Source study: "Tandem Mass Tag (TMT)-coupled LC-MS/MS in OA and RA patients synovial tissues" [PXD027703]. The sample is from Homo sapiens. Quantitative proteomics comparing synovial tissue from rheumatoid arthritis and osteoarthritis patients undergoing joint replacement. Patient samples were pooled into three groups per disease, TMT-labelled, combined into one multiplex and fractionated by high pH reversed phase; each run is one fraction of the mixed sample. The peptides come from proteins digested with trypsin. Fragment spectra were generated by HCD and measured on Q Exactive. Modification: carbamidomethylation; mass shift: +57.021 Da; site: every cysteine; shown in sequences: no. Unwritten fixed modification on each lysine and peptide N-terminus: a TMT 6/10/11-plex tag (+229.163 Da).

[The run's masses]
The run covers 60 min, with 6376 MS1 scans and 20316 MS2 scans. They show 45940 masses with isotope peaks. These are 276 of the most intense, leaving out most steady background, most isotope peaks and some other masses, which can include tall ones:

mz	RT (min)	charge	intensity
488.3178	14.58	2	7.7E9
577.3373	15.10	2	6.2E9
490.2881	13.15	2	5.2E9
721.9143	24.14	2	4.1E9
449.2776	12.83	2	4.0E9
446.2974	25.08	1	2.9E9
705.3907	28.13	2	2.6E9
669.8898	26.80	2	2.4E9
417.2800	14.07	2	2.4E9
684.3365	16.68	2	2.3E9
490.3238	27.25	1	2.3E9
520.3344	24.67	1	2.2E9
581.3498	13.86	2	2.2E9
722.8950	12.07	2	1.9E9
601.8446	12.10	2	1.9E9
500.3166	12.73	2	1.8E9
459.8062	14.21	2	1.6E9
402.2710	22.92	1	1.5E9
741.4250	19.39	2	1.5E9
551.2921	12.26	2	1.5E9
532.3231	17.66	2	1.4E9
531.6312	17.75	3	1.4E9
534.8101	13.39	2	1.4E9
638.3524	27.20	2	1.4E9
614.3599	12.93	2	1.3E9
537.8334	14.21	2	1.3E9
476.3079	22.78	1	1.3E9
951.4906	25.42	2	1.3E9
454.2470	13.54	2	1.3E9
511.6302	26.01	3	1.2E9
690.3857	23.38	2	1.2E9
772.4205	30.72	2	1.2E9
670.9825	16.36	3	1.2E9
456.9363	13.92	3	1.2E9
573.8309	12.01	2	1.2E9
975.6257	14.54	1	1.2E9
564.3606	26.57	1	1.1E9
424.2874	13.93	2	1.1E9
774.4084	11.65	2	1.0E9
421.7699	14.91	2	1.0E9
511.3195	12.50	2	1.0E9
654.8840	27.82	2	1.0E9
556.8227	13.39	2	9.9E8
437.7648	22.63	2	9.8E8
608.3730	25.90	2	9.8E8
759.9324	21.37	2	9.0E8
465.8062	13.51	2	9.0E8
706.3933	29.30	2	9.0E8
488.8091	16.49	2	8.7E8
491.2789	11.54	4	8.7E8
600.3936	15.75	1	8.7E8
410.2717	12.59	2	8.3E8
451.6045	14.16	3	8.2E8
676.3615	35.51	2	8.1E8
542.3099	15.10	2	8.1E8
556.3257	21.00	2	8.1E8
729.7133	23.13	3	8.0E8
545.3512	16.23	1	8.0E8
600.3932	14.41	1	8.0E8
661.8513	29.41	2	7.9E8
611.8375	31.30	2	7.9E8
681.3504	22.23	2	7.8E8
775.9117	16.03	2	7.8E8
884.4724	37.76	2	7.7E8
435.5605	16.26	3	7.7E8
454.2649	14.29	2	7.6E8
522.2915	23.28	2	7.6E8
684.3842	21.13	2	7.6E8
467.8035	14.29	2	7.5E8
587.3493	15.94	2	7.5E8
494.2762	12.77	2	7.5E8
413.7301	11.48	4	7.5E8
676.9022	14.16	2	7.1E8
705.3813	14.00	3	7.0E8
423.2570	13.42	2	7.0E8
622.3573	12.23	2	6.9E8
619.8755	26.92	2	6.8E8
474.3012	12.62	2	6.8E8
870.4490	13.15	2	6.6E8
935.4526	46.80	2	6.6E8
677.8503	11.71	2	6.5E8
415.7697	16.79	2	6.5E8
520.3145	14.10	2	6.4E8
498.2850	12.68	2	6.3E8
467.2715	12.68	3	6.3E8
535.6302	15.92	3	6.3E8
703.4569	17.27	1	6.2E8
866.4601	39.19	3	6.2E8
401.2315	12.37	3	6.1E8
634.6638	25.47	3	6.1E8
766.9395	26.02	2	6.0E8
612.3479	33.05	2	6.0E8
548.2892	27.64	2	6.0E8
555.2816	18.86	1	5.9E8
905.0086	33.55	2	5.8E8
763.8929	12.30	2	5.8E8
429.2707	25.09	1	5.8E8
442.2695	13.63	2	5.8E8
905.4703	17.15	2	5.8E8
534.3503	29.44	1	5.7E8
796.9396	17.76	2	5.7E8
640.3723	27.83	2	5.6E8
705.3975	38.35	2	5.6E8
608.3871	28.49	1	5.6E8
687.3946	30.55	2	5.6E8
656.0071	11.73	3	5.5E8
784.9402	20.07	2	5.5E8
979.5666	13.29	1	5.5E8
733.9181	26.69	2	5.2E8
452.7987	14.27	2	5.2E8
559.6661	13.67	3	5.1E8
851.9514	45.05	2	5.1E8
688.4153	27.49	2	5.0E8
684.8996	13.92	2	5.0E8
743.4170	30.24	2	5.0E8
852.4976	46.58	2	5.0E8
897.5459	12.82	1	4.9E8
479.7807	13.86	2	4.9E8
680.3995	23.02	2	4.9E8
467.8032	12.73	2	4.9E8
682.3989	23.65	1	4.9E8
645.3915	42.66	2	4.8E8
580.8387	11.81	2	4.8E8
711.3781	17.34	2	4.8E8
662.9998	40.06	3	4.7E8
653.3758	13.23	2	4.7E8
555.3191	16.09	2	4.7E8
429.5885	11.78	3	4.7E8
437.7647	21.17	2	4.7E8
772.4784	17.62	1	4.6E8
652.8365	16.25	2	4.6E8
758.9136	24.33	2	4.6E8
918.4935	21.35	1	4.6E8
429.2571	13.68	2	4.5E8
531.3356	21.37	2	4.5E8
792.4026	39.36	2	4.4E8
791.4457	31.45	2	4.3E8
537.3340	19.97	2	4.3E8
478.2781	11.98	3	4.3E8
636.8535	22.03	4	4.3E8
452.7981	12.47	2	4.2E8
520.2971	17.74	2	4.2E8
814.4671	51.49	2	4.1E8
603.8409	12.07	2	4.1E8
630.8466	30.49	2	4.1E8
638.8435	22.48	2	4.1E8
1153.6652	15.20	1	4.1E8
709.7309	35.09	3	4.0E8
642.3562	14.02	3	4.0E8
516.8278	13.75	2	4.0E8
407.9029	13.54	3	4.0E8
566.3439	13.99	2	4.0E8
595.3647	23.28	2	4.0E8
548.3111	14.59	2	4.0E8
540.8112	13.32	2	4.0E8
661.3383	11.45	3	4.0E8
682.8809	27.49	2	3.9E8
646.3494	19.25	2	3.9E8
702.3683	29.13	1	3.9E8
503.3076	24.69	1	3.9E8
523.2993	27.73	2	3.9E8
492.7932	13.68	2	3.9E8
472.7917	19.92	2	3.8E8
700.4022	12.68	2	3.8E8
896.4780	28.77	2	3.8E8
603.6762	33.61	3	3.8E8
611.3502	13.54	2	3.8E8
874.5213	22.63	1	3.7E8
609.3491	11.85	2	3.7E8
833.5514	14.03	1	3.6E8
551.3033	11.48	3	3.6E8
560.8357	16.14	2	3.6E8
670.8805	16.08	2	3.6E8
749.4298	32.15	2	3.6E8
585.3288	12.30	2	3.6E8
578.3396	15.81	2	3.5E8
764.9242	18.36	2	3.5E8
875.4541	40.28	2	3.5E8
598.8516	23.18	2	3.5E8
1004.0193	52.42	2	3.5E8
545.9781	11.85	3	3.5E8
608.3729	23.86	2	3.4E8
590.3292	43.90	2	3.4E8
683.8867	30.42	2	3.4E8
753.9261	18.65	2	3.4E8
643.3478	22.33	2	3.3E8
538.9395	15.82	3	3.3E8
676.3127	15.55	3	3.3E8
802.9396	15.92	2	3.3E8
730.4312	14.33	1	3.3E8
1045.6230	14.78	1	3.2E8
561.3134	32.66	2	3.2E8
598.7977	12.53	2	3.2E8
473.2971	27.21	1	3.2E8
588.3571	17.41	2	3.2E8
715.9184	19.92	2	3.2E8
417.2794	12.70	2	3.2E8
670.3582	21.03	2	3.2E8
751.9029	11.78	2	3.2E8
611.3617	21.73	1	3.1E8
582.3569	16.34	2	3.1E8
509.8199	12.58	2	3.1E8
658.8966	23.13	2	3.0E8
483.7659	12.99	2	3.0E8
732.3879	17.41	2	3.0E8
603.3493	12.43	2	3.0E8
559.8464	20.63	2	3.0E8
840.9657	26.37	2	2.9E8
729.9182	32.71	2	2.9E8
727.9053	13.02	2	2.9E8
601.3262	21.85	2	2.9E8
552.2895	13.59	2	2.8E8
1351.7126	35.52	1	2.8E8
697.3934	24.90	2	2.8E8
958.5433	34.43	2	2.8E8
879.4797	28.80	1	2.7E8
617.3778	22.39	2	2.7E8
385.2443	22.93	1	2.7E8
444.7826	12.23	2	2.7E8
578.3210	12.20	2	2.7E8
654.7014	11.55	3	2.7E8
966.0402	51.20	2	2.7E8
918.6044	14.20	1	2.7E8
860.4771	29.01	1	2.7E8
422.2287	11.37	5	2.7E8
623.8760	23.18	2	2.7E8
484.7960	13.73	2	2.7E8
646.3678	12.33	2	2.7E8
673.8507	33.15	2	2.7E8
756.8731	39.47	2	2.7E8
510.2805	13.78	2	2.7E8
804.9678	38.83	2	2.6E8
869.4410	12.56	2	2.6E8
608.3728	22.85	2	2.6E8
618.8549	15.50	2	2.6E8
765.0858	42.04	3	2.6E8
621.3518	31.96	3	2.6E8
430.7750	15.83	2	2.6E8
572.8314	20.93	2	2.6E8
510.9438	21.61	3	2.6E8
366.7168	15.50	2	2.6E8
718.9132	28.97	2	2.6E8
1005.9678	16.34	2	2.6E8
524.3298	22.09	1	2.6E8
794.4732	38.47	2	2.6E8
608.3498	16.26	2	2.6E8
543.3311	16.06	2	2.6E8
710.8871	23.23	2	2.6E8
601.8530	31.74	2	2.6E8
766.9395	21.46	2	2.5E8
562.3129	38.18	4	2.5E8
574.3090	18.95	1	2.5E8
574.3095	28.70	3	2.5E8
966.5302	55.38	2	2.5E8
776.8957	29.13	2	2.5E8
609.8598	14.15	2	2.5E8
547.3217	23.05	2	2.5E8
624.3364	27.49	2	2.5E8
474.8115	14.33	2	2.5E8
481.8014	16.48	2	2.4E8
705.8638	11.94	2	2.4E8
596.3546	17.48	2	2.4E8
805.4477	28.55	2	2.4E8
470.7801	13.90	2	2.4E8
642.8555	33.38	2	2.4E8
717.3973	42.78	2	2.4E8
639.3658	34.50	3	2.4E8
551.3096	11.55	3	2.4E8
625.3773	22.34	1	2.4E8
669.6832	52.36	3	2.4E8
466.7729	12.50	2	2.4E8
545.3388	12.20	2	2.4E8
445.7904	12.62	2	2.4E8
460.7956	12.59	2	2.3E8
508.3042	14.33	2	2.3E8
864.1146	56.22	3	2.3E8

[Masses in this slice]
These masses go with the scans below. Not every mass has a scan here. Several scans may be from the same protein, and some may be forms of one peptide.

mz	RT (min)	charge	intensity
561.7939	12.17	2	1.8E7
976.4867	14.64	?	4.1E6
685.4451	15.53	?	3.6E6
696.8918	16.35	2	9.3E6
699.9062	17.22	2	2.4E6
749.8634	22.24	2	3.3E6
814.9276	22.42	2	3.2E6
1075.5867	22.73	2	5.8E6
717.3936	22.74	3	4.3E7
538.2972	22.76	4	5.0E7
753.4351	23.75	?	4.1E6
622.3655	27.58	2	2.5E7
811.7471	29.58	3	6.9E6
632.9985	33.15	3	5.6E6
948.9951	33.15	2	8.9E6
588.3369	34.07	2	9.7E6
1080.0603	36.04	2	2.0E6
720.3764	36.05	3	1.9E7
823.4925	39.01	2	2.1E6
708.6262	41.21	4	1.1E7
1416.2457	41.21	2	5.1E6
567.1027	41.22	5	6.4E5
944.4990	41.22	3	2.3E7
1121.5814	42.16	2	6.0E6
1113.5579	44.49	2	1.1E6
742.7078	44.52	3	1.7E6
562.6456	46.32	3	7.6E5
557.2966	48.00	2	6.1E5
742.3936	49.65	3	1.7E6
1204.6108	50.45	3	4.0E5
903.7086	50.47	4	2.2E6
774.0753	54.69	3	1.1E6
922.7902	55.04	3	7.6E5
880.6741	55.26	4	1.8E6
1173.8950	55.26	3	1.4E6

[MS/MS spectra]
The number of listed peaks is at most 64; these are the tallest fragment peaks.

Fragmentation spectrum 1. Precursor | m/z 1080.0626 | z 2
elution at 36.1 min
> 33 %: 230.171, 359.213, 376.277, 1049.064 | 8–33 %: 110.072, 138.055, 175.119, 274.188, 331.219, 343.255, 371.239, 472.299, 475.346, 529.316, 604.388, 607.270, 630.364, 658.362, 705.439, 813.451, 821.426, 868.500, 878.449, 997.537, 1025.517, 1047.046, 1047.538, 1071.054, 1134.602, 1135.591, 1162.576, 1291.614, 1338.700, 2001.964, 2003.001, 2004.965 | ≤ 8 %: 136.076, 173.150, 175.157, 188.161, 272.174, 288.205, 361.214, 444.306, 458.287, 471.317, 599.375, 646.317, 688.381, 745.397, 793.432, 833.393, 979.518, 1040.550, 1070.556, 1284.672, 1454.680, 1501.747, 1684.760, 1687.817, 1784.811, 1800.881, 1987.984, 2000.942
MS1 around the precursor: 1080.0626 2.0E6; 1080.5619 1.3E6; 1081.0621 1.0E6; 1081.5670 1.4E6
Sequence: ELGEYGFHEYTEVK 99%
Fragment annotation:
376.28,y1
475.35,y2
604.39,y3
705.44,y4
868.50,y5
997.54,y6
1134.60,y7
1338.70,y9
1501.75,y10
1687.82,y12
359.21,b1
472.30,b2
529.32,b3
658.36,b4
821.43,b5
878.45,b6
1025.52,b7
1162.58,b8
1291.61,b9
646.32,b9 2+
1454.68,b10
1684.76,b12
331.22,a1
444.31,a2
630.36,a4
793.43,a5
1071.05,prec-H2O 2+
110.07,imm. H
136.08,imm. Y
230.17,intact tag

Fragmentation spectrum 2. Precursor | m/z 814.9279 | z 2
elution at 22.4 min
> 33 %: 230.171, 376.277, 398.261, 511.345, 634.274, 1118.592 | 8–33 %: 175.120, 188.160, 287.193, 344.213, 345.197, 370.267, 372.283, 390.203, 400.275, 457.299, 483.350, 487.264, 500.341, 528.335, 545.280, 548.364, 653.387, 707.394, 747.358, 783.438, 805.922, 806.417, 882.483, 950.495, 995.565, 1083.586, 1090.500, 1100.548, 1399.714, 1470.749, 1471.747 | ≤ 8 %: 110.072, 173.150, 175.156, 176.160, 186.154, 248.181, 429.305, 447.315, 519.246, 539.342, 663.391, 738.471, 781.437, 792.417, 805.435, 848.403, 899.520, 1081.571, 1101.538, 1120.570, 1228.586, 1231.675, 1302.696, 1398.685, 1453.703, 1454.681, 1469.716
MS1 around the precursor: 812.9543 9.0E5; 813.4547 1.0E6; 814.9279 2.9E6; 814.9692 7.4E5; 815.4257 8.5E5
Sequence: CEDITQNYK 90%
Fragment annotation:
376.28,y1
539.34,y2
653.39,y3
781.44,y4
882.48,y5
995.57,y6
390.20,b1
519.25,b2
634.27,b3
747.36,b4
848.40,b5
1090.50,b7
805.92,prec-H2O 2+
806.42,prec-NH3 2+
230.17,intact tag

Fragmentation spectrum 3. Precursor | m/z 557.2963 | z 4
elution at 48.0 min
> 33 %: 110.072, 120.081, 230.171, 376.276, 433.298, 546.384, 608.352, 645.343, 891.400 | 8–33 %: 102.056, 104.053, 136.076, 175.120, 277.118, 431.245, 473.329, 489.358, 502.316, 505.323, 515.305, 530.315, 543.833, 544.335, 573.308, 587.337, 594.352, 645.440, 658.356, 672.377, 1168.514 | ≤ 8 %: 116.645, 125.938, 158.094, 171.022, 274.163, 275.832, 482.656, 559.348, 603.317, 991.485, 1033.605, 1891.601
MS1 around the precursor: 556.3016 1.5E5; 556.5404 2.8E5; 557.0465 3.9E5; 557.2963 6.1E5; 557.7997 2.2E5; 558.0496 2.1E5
Sequence: SNVDMDFEVENAVLGK at M+1 98%
Fragment annotation:
376.28,y1
433.30,y2
546.38,y3
645.44,y4
594.35,y9 2+
431.25,b2
530.32,b3
645.34,b4
891.40,b6
502.32,a3
277.12,int(FE)
102.06,imm. E
104.05,imm. M
120.08,imm. F
230.17,intact tag

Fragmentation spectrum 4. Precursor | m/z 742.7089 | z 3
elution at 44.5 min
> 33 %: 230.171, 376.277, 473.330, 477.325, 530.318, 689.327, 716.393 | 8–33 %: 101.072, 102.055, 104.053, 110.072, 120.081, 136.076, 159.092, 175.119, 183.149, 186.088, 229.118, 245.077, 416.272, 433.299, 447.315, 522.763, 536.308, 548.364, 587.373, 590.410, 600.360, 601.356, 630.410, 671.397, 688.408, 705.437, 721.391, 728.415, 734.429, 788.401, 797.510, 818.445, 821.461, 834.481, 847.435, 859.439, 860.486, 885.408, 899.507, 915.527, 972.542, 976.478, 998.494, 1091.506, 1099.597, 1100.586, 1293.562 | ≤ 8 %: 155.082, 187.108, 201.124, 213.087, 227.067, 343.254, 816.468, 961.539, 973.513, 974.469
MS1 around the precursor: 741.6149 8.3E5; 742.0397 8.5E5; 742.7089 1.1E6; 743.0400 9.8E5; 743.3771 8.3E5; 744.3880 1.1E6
Sequence: SVNWMEDSDVEDLTK 99%
Fragment annotation:
376.28,y1
477.33,y2
590.41,y3
705.44,y4
834.48,y5
416.27,b2
530.32,b3
716.39,b4
847.44,b5
976.48,b6
1091.51,b7
1293.56,b9
688.41,y4-NH3
816.47,y5-H2O
102.06,imm. E
104.05,imm. M
159.09,imm. W
230.17,intact tag

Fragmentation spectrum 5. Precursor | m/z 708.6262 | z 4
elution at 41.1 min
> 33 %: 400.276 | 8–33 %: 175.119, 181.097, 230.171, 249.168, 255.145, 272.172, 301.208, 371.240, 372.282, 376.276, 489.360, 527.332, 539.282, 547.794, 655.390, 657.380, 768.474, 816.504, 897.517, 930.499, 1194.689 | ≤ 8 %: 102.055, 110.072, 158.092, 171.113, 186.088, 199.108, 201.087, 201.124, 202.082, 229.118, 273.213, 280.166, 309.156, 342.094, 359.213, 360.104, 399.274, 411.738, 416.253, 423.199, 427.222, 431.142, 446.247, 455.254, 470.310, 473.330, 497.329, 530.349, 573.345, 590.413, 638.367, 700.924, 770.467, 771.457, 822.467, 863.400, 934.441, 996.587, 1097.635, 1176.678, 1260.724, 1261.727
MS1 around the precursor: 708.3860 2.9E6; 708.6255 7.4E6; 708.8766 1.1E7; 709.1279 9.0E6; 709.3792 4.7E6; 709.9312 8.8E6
Sequence: AVPPNNSNAAEDDLPTVELQGVVPR 99%
Fragment annotation:
175.12,y1
272.17,y2
371.24,y3
470.31,y4
527.33,y5
655.39,y6
768.47,y7
897.52,y8
996.59,y9
1097.64,y10
1194.69,y11
301.21,b1
400.28,b2
497.33,b3
822.47,b6
158.09,y1-NH3
255.15,y2-NH3
638.37,y6-NH3
1176.68,y11-H2O
273.21,a1
372.28,a2
171.11,int(PT-CO)
181.10,int(PT-H2O)
186.09,int(NA)
199.11,int(PT)
201.09,int(AE)
201.12,int(TV)
202.08,int(NS)
229.12,int(DL)
309.16,int(PPN)
342.09,int(EDD-H2O)
360.10,int(EDD)
423.20,int(PPNN)
427.22,int(DLPT)
431.14,int(AEDD)
102.06,imm. E
230.17,intact tag

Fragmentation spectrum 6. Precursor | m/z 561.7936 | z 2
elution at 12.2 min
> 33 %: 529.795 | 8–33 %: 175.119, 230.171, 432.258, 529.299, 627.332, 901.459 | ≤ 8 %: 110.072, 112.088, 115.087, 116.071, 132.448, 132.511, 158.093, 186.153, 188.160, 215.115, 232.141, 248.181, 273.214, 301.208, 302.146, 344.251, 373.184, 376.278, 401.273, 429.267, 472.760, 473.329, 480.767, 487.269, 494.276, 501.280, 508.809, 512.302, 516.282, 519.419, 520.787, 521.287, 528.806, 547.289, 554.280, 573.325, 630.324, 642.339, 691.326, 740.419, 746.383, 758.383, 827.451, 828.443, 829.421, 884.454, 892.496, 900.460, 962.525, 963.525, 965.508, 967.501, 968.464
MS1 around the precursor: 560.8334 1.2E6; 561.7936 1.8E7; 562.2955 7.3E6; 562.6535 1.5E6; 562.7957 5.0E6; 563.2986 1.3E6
Sequence: AQM(ox)DLSGR 99%
Fragment annotation:
175.12,y1
232.14,y2
432.26,y4
547.29,y5
301.21,b1
429.27,b2
691.33,b4
158.09,y1-NH3
215.12,y2-NH3
302.15,y3-NH3
630.32,y6-CH4SO
758.38,y7-CH4SO
512.30,b3-CH4SO
627.33,b4-CH4SO
740.42,b5-CH4SO
827.45,b6-CH4SO
273.21,a1
401.27,a2
529.80,prec-CH4SO 2+
112.09,imm. R-NH3
230.17,intact tag

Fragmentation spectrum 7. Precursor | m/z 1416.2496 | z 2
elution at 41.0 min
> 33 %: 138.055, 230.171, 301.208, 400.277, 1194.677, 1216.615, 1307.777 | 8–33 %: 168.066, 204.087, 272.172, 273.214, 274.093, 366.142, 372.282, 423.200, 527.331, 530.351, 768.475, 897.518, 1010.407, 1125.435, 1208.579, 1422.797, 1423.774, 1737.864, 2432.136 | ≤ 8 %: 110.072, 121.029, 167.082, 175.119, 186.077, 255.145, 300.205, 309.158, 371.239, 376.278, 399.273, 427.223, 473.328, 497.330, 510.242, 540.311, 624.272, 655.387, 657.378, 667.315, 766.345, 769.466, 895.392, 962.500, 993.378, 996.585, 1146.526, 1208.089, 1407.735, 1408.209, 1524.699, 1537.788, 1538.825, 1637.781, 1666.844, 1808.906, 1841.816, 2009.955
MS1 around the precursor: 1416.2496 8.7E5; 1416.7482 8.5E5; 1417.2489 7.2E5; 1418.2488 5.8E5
The same neutral mass as scan 5, at another charge and at about the same time. Recurring here: scan 5's y2, y3, y5, y6, y7, y8, y9 and y11.
Sequence: AVPPNNSNAAEDDLPTVELQGVVPR 99%
Fragment annotation:
175.12,y1
272.17,y2
371.24,y3
527.33,y5
655.39,y6
768.48,y7
897.52,y8
996.59,y9
1194.68,y11
1307.78,y12
1422.80,y13
1216.62,y23 2+
301.21,b1
400.28,b2
497.33,b3
1524.70,b13
1637.78,b14
255.15,y2-NH3
1208.09,y23-NH3 2+
273.21,a1
372.28,a2
1407.74,prec-NH3 2+
309.16,int(PPN)
423.20,int(PPNN)
427.22,int(DLPT)
624.27,int(PPNNSN)
230.17,intact tag

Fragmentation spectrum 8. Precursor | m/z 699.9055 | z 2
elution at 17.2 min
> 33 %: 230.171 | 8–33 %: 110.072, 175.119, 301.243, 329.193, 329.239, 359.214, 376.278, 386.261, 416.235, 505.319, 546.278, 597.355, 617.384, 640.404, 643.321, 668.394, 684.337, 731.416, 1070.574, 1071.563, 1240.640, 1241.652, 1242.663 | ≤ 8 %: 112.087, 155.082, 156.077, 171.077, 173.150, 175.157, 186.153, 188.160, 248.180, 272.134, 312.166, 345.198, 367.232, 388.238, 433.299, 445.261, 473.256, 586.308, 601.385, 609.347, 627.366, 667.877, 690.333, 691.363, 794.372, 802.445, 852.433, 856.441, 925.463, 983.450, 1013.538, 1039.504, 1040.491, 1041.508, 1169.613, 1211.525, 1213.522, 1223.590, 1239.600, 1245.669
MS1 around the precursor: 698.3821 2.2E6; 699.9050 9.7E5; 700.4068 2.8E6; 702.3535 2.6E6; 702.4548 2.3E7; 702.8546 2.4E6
Sequence: VGPNAPEEK 99%
Fragment annotation:
376.28,y1
505.32,y2
731.42,y4
802.45,y5
1013.54,y7
1070.57,y8
329.24,b1
386.26,b2
597.36,b4
668.39,b5
301.24,a1
230.17,intact tag

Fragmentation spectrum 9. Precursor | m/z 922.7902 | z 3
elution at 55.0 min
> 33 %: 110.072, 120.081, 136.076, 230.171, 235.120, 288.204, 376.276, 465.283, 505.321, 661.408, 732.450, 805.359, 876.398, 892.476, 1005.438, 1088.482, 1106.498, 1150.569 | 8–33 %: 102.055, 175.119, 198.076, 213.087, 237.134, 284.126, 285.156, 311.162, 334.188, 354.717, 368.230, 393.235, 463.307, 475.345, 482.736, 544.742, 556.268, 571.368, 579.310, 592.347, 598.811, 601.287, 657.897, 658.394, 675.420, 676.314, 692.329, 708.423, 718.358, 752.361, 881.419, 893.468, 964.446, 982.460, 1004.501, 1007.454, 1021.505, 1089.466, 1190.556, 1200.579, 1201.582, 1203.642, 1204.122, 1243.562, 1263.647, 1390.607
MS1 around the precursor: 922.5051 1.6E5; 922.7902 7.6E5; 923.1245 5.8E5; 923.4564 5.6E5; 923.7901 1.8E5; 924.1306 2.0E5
Sequence: MAEDEAETIGNLIEECGGLEK 99%
Fragment annotation:
376.28,y1
505.32,y2
675.42,y4
732.45,y5
892.48,y6
1021.51,y7
1150.57,y8
1263.65,y9
676.31,b4
805.36,b5
876.40,b6
1005.44,b7
1106.50,b8
658.39,y4-NH3
1004.50,y7-NH3
1088.48,b8-H2O
1201.58,b9-H2O
285.16,int(IGN)
102.06,imm. E
230.17,intact tag

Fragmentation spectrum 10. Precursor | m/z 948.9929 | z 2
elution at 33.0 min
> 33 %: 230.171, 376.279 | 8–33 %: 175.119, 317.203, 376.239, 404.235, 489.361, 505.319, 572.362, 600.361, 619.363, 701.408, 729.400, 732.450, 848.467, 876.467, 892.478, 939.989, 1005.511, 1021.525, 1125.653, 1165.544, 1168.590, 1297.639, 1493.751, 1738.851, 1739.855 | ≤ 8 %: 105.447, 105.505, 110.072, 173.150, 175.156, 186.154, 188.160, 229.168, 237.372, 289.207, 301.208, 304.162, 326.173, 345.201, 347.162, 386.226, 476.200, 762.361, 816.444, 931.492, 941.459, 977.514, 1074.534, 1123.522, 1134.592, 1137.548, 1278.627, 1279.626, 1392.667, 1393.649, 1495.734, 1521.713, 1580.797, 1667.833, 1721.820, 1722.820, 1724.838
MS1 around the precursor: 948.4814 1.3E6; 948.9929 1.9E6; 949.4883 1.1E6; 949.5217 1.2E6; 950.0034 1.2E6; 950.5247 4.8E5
Sequence: SSPVEFECINEK 99%
Fragment annotation:
376.28,y1
505.32,y2
619.36,y3
732.45,y4
892.48,y5
1021.53,y6
1168.59,y7
1297.64,y8
1493.75,y10
1580.80,y11
317.20,b1
404.24,b2
600.36,b4
729.40,b5
876.47,b6
1005.51,b7
1165.54,b8
1278.63,b9
1392.67,b10
1521.71,b11
1279.63,y8-H2O
386.23,b2-H2O
289.21,a1
376.24,a2
572.36,a4
701.41,a5
977.51,a7
1137.55,a8
939.99,prec-H2O 2+
326.17,int(PVE)
230.17,intact tag

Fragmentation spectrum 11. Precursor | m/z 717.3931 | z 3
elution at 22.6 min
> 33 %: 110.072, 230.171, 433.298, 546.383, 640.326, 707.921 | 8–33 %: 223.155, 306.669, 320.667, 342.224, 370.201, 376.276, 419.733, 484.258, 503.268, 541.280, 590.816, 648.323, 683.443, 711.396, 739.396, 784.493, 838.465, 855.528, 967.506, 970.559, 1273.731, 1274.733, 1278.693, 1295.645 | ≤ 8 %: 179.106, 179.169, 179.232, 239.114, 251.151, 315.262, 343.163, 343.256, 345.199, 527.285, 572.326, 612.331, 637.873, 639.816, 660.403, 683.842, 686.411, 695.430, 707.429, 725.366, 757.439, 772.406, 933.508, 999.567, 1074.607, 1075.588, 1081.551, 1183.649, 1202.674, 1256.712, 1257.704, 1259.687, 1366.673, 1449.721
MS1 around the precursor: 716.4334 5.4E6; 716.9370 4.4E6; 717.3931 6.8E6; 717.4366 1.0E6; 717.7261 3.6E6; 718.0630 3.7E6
Sequence: DGTHVVENVDATHIGK 99%
Fragment annotation:
376.28,y1
433.30,y2
546.38,y3
683.44,y4
342.22,y4 2+
784.49,y5
855.53,y6
970.56,y7
345.20,b1
503.27,b3
640.33,b4
320.67,b4 2+
739.40,b5
370.20,b5 2+
838.47,b6
419.73,b6 2+
967.51,b7
484.26,b7 2+
1081.55,b8
541.28,b8 2+
590.82,b9 2+
1295.65,b10
648.32,b10 2+
1366.67,b11
683.84,b11 2+
639.82,b10-NH3 2+
1449.72,b12-H2O
725.37,b12-H2O 2+
612.33,a4
711.40,prec-H2O 3+
1075.59,prec 2+
223.16,int(HI-CO)
239.11,int(TH)
251.15,int(HI)
343.16,int(VEN)
110.07,imm. H
230.17,intact tag

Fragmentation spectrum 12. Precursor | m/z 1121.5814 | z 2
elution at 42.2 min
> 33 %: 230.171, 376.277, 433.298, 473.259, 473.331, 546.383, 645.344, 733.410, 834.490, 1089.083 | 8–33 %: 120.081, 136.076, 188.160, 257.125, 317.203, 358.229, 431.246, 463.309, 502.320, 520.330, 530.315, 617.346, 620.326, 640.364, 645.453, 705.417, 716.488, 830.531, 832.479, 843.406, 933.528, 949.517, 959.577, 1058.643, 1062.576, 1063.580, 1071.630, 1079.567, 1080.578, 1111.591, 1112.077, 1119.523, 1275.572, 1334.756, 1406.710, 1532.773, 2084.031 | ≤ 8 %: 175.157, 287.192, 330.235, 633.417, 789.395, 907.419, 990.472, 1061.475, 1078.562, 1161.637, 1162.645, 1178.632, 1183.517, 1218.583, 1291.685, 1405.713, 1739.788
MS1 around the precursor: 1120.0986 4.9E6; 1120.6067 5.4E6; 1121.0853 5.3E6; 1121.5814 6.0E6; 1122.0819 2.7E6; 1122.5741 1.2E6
Sequence: SNVDM(ox)DFEVENAVLGK at M+1 99%
Fragment annotation:
376.28,y1
433.30,y2
546.38,y3
645.45,y4
716.49,y5
830.53,y6
959.58,y7
1058.64,y8
1334.76,y10
317.20,b1
431.25,b2
530.32,b3
645.34,b4
1183.52,b8
843.41,b6-CH4SO
990.47,b7-CH4SO
1119.52,b8-CH4SO
1218.58,b9-CH4SO
502.32,a3
617.35,a4
1089.08,prec-CH4SO 2+
1112.08,prec-H2O 2+
120.08,imm. F
230.17,intact tag

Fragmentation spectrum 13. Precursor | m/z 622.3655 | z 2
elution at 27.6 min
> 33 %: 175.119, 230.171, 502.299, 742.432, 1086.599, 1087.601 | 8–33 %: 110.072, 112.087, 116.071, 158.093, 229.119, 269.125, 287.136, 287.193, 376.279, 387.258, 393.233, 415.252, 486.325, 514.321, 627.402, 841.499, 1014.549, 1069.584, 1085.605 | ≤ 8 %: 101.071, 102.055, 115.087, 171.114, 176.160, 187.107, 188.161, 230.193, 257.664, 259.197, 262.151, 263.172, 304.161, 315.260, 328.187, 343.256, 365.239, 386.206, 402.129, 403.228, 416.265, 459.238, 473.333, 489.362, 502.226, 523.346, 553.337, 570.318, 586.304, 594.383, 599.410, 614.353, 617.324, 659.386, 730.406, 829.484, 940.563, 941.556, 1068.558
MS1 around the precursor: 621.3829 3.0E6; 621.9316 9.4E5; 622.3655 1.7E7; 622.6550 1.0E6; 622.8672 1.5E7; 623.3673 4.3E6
Sequence: GQVLDVVER 99%
Fragment annotation:
175.12,y1
304.16,y2
403.23,y3
502.30,y4
617.32,y5
730.41,y6
829.48,y7
287.19,b1
415.25,b2
514.32,b3
627.40,b4
742.43,b5
841.50,b6
940.56,b7
158.09,y1-NH3
287.14,y2-NH3
386.21,y3-NH3
259.20,a1
387.26,a2
486.33,a3
599.41,a4
229.12,int(LD)
328.19,int(VLD)
101.07,imm. Q
102.06,imm. E
112.09,imm. R-NH3
230.17,intact tag

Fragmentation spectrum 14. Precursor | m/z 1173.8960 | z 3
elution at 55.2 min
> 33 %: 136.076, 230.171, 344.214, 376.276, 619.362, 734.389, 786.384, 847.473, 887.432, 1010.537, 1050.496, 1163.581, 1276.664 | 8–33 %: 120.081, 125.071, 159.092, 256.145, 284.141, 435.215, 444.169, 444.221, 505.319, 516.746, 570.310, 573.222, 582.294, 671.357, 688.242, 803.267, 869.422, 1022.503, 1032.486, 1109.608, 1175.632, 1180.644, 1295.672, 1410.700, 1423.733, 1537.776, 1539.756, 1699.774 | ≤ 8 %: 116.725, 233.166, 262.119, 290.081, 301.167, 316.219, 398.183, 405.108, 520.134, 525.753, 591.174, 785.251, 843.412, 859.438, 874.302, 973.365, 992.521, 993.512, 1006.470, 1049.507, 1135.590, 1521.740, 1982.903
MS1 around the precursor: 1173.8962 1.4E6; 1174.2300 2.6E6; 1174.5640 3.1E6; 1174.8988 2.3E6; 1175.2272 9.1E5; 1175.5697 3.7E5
Sequence: NPETDTYILFNPWCEDDAVYLDNEK 99%
Fragment annotation:
376.28,y1
505.32,y2
619.36,y3
734.39,y4
847.47,y5
1010.54,y6
1109.61,y7
1180.64,y8
1295.67,y9
1410.70,y10
1699.77,y12
1982.90,y14
344.21,b1
570.31,b3
671.36,b4
786.38,b5
887.43,b6
1050.50,b7
1163.58,b8
1276.66,b9
1423.73,b10
1537.78,b11
992.52,y6-H2O
993.51,y6-NH3
1521.74,y11-H2O
869.42,b6-H2O
1032.49,b7-H2O
316.22,a1
859.44,a6
1022.50,a7
1135.59,a8
256.15,int(PW-CO)
262.12,int(FN)
284.14,int(PW)
290.08,int(CE)
398.18,int(NPW)
405.11,int(CED)
444.17,int(PWC)
520.13,int(CEDD)
688.24,int(PWCED)
803.27,int(PWCEDD)
120.08,imm. F
136.08,imm. Y
159.09,imm. W
230.17,intact tag

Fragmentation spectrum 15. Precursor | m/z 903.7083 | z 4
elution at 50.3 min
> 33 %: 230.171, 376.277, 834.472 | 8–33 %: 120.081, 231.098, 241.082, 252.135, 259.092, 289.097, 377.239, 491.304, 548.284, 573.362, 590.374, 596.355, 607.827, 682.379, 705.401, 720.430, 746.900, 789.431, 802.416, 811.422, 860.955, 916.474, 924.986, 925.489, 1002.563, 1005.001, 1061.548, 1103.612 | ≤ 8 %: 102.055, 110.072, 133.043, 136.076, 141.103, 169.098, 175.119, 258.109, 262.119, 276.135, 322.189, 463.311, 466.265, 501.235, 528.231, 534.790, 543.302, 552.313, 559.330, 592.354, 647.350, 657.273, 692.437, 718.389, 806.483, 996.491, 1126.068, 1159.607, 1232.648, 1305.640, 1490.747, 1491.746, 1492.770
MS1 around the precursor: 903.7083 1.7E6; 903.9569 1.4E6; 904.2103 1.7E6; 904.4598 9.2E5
Sequence: FPVFNPATEEELCQVEEGDKEDVDK 99%
Fragment annotation:
376.28,y1
491.30,y2
590.37,y3
705.40,y4
596.36,y6 2+
682.38,y8 2+
746.90,y9 2+
811.42,y10 2+
860.96,y11 2+
924.99,y12 2+
1005.00,y13 2+
1061.55,y14 2+
1126.07,y15 2+
1305.64,y18 2+
377.24,b1
573.36,b3
720.43,b4
834.47,b5
1002.56,b7
1103.61,b8
1232.65,b9
1490.75,b11
802.42,y10-H2O 2+
916.47,y12-NH3 2+
996.49,y13-NH3 2+
692.44,a4
806.48,a5
141.10,int(PA-CO)
169.10,int(PA)
231.10,int(TE)
241.08,int(EE-H2O)
259.09,int(EE)
262.12,int(FN)
289.10,int(CQ)
528.23,int(PATEE)
657.27,int(PATEEE)
102.06,imm. E
120.08,imm. F
133.04,imm. C(cam)
230.17,intact tag
925.49,y12 2+ isotope
1491.75,b11 isotope

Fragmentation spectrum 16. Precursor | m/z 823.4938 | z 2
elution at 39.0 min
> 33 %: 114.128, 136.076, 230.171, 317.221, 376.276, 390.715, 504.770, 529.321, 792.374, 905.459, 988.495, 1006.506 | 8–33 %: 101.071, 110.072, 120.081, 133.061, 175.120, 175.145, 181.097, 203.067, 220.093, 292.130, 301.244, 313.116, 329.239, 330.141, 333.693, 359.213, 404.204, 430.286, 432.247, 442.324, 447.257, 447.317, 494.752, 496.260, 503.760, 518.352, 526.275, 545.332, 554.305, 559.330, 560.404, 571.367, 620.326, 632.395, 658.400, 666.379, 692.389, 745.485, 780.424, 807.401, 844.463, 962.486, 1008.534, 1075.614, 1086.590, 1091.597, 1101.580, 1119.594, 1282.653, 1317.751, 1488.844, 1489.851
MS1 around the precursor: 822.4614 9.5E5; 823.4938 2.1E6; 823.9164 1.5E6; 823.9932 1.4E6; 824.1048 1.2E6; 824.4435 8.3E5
Sequence: VLEGSELELAK 98%
Fragment annotation:
376.28,y1
447.32,y2
560.40,y3
1075.61,y8
1317.75,y10
329.24,b1
442.32,b2
571.37,b3
844.46,b6
1086.59,b8
430.29,y2-NH3
301.24,a1
230.17,intact tag

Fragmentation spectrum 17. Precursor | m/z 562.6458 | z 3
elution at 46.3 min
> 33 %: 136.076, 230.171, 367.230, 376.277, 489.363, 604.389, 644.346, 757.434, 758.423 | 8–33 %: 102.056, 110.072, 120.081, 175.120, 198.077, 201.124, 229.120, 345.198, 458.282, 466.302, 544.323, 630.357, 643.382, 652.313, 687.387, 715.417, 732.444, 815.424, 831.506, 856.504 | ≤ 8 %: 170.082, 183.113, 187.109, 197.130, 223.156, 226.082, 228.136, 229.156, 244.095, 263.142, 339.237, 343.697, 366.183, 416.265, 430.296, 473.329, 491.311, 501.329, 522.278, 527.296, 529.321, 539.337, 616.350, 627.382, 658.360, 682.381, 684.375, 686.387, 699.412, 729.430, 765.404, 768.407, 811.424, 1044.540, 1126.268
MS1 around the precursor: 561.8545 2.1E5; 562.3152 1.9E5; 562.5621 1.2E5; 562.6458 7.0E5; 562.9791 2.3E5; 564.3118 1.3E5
Sequence: HVYGELDVQIQR 99%
Fragment annotation:
175.12,y1
416.27,y3
544.32,y4
643.38,y5
758.42,y6
367.23,b1
466.30,b2
686.39,b4
343.70,b4 2+
815.42,b5
522.28,b7 2+
527.30,y4-NH3
339.24,a1
102.06,imm. E
110.07,imm. H
136.08,imm. Y
230.17,intact tag

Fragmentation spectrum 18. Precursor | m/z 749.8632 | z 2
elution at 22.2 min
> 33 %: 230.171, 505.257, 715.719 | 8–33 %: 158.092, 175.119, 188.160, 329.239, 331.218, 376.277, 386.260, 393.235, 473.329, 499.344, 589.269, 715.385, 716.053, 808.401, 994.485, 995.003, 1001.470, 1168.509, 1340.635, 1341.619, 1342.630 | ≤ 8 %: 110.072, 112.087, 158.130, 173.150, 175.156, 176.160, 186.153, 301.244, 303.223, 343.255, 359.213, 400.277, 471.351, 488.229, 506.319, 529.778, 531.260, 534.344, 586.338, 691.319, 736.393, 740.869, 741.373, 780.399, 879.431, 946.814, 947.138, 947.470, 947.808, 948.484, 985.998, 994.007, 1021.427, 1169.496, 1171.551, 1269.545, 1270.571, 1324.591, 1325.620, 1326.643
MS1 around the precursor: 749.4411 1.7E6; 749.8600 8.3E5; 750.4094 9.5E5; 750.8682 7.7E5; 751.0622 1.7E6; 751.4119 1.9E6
Sequence: TFGSGEADCGLR 99%
Fragment annotation:
175.12,y1
505.26,y4
691.32,y6
1021.43,y10
1168.51,y11
331.22,b1
808.40,b6
879.43,b7
994.49,b8
1324.59,b11
158.09,y1-NH3
488.23,y4-NH3
303.22,a1
740.87,prec-H2O 2+
112.09,imm. R-NH3
230.17,intact tag
741.37,prec-H2O 2+ isotope

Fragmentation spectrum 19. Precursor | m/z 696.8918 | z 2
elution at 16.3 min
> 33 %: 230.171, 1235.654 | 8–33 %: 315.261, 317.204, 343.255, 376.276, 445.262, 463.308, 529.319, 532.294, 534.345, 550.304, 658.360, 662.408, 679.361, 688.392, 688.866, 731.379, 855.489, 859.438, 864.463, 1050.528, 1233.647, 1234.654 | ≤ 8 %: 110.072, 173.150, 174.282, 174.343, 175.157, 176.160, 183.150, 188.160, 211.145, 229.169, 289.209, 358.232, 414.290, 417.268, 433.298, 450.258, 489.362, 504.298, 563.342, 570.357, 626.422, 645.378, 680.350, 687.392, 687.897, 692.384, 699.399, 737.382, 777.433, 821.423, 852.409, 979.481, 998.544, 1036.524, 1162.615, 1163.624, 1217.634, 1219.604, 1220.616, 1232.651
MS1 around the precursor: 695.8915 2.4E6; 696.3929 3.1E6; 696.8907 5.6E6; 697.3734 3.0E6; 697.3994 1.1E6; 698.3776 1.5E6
Sequence: LADSDQASK 99%
Fragment annotation:
376.28,y1
463.31,y2
534.35,y3
662.41,y4
777.43,y5
864.46,y6
1050.53,y8
343.26,b1
414.29,b2
529.32,b3
731.38,b5
859.44,b6
645.38,y4-NH3
315.26,a1
230.17,intact tag

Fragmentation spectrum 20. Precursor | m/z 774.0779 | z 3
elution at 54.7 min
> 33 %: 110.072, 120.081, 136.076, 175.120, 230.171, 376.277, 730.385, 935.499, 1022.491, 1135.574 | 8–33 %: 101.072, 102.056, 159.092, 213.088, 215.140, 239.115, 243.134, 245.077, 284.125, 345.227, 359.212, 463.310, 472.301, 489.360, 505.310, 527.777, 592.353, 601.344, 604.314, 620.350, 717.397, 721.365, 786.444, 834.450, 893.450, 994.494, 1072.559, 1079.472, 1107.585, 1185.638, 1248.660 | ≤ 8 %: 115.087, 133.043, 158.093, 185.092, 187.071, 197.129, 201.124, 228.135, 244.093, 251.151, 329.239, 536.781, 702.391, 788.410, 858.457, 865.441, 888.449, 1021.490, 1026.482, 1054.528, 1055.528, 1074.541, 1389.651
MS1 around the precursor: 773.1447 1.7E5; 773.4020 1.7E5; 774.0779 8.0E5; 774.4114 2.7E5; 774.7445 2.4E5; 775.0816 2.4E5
Sequence: EIEEYELLHTLNFDAVR 99%
Fragment annotation:
175.12,y1
345.23,y3
721.37,y6
834.45,y7
935.50,y8
1072.56,y9
536.78,y9 2+
1185.64,y10
359.21,b1
472.30,b2
601.34,b3
730.39,b4
893.45,b5
1022.49,b6
1135.57,b7
1248.66,b8
158.09,y1-NH3
1055.53,y9-NH3
527.78,y9-H2O 2+
702.39,a4
994.49,a6
1107.59,a7
187.07,int(DA)
197.13,int(TL-H2O)
215.14,int(TL)
228.14,int(LN)
239.12,int(HT)
243.13,int(IE)
251.15,int(LH)
102.06,imm. E
110.07,imm. H
120.08,imm. F
136.08,imm. Y
230.17,intact tag

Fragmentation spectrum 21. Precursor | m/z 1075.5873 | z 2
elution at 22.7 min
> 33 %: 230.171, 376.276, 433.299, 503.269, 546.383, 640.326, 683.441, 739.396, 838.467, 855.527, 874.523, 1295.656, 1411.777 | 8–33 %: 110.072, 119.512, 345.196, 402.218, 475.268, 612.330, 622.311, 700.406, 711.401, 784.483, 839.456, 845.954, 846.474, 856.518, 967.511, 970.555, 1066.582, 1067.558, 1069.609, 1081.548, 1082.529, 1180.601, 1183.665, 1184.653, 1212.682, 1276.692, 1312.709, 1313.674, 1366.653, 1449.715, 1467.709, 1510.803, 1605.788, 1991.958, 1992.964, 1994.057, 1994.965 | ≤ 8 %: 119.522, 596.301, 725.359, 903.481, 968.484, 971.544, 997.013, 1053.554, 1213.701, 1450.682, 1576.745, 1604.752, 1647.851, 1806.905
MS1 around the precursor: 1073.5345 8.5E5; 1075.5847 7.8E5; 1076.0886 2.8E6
The same neutral mass as scan 11, at another charge and at about the same time. Shared peaks include scan 11's b10, y1, y2, y3, y4, y5, y6 and y7.
Sequence: DGTHVVENVDATHIGK 99%
Fragment annotation:
376.28,y1
433.30,y2
546.38,y3
683.44,y4
784.48,y5
855.53,y6
970.56,y7
1069.61,y8
1183.67,y9
1312.71,y10
1411.78,y11
903.48,y15 2+
345.20,b1
402.22,b2
503.27,b3
640.33,b4
739.40,b5
838.47,b6
967.51,b7
1081.55,b8
1295.66,b10
622.31,b4-H2O
1449.72,b12-H2O
725.36,b12-H2O 2+
475.27,a3
612.33,a4
711.40,a5
1053.55,a8
1066.58,prec-H2O 2+
110.07,imm. H
230.17,intact tag

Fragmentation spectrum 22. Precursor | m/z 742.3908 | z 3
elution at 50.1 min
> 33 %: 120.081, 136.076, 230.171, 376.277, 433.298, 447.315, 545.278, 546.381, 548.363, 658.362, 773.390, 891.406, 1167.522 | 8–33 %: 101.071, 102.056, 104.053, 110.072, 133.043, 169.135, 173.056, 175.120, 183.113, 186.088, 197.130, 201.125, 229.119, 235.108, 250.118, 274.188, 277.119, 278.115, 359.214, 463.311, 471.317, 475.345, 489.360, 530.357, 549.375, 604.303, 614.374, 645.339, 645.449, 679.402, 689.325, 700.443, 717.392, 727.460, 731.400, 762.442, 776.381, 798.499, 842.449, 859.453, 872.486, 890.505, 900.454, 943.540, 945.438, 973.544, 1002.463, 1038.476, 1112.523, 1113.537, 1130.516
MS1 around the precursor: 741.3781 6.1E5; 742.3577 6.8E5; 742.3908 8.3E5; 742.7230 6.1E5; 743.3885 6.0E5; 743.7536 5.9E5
Sequence: SNVDMDFEVENAVLGK 99%
Fragment annotation:
376.28,y1
433.30,y2
546.38,y3
645.45,y4
645.34,b4
776.38,b5
891.41,b6
1038.48,b7
1167.52,b8
102.06,imm. E
104.05,imm. M
120.08,imm. F
230.17,intact tag

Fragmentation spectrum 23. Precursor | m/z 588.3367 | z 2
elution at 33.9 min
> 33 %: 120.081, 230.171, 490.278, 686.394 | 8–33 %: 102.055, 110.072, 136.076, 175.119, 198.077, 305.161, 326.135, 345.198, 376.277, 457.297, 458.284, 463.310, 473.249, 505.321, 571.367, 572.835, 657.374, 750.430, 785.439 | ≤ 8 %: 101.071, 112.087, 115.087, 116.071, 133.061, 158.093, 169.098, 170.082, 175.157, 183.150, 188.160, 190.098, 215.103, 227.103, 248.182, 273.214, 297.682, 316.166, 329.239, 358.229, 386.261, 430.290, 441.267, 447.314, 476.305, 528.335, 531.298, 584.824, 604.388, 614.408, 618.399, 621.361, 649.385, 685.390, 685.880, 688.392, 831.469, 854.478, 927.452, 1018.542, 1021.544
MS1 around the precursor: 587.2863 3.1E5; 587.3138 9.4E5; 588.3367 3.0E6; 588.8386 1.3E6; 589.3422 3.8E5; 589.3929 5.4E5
Sequence: DIIDPAFR 99%
Fragment annotation:
175.12,y1
490.28,y4
831.47,y7
345.20,b1
458.28,b2
571.37,b3
686.39,b4
854.48,b6
158.09,y1-NH3
305.16,y2-NH3
473.25,y4-NH3
430.29,a2
169.10,int(PA)
316.17,int(PAF)
112.09,imm. R-NH3
120.08,imm. F
230.17,intact tag

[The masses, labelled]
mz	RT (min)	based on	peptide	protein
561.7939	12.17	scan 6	AQM(ox)DLSGR	F13A1
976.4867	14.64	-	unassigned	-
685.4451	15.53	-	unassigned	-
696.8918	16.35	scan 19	LADSDQASK	NUMA1
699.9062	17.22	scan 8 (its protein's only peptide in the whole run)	VGPNAPEEK	FMR1 (rests on one peptide)
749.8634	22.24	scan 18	TFGSGEADCGLR	F2
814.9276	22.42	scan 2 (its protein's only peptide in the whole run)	CEDITQNYK	EPB42 (rests on one peptide)
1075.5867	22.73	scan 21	DGTHVVENVDATHIGK	F13A1
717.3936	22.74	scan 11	DGTHVVENVDATHIGK	F13A1
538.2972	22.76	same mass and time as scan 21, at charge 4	DGTHVVENVDATHIGK	F13A1
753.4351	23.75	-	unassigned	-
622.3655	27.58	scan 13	GQVLDVVER	LAMB2
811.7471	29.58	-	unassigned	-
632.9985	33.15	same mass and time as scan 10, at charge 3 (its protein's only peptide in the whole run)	SSPVEFECINEK	CPNE3 (rests on one peptide)
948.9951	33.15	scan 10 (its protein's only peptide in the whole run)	SSPVEFECINEK	CPNE3 (rests on one peptide)
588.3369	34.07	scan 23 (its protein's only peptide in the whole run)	DIIDPAFR	CTBS (rests on one peptide)
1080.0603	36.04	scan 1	ELGEYGFHEYTEVK	ALDH1A1
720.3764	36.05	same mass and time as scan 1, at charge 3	ELGEYGFHEYTEVK	ALDH1A1
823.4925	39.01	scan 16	VLEGSELELAK	NUMA1
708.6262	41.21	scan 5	AVPPNNSNAAEDDLPTVELQGVVPR	F13A1
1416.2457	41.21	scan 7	AVPPNNSNAAEDDLPTVELQGVVPR	F13A1
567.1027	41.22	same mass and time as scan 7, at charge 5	AVPPNNSNAAEDDLPTVELQGVVPR	F13A1
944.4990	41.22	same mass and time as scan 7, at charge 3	AVPPNNSNAAEDDLPTVELQGVVPR	F13A1
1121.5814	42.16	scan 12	SNVDM(ox)DFEVENAVLGK at M+1	F13A1
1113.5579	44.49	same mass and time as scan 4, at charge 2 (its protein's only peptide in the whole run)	SVNWMEDSDVEDLTK	LGMN (rests on one peptide)
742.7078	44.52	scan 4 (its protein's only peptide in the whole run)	SVNWMEDSDVEDLTK	LGMN (rests on one peptide)
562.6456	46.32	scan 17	HVYGELDVQIQR	F13A1
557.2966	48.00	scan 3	SNVDMDFEVENAVLGK at M+1	F13A1
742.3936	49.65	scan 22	SNVDMDFEVENAVLGK	F13A1
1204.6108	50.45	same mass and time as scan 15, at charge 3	FPVFNPATEEELCQVEEGDKEDVDK	ALDH1A1
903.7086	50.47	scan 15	FPVFNPATEEELCQVEEGDKEDVDK	ALDH1A1
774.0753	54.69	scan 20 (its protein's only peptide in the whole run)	EIEEYELLHTLNFDAVR	ATP11C (rests on one peptide)
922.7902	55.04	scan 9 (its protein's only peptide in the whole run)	MAEDEAETIGNLIEECGGLEK	KPNA4 (rests on one peptide)
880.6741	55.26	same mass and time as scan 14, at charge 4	NPETDTYILFNPWCEDDAVYLDNEK	F13A1
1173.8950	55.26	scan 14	NPETDTYILFNPWCEDDAVYLDNEK	F13A1

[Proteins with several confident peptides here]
- Scans 1 and 15: 2 peptides of Aldehyde dehydrogenase 1A1 (ALDH1A1, P00352). These scans cover residues 38-62 and 477-490 of its 501 residues.
- Scans 3, 5, 6, 7, 11, 12, 14, 17, 21 and 22: 6 peptides of Coagulation factor XIII A chain (F13A1, P00488). These scans cover residues 14-38, 176-200, 246-253, 448-463, 517-532 and 717-728 of its 732 residues.
- Scans 16 and 19: 2 peptides of Nuclear mitotic apparatus protein 1 (NUMA1, Q14980). These scans cover residues 87-97 and 1558-1566 of its 2115 residues.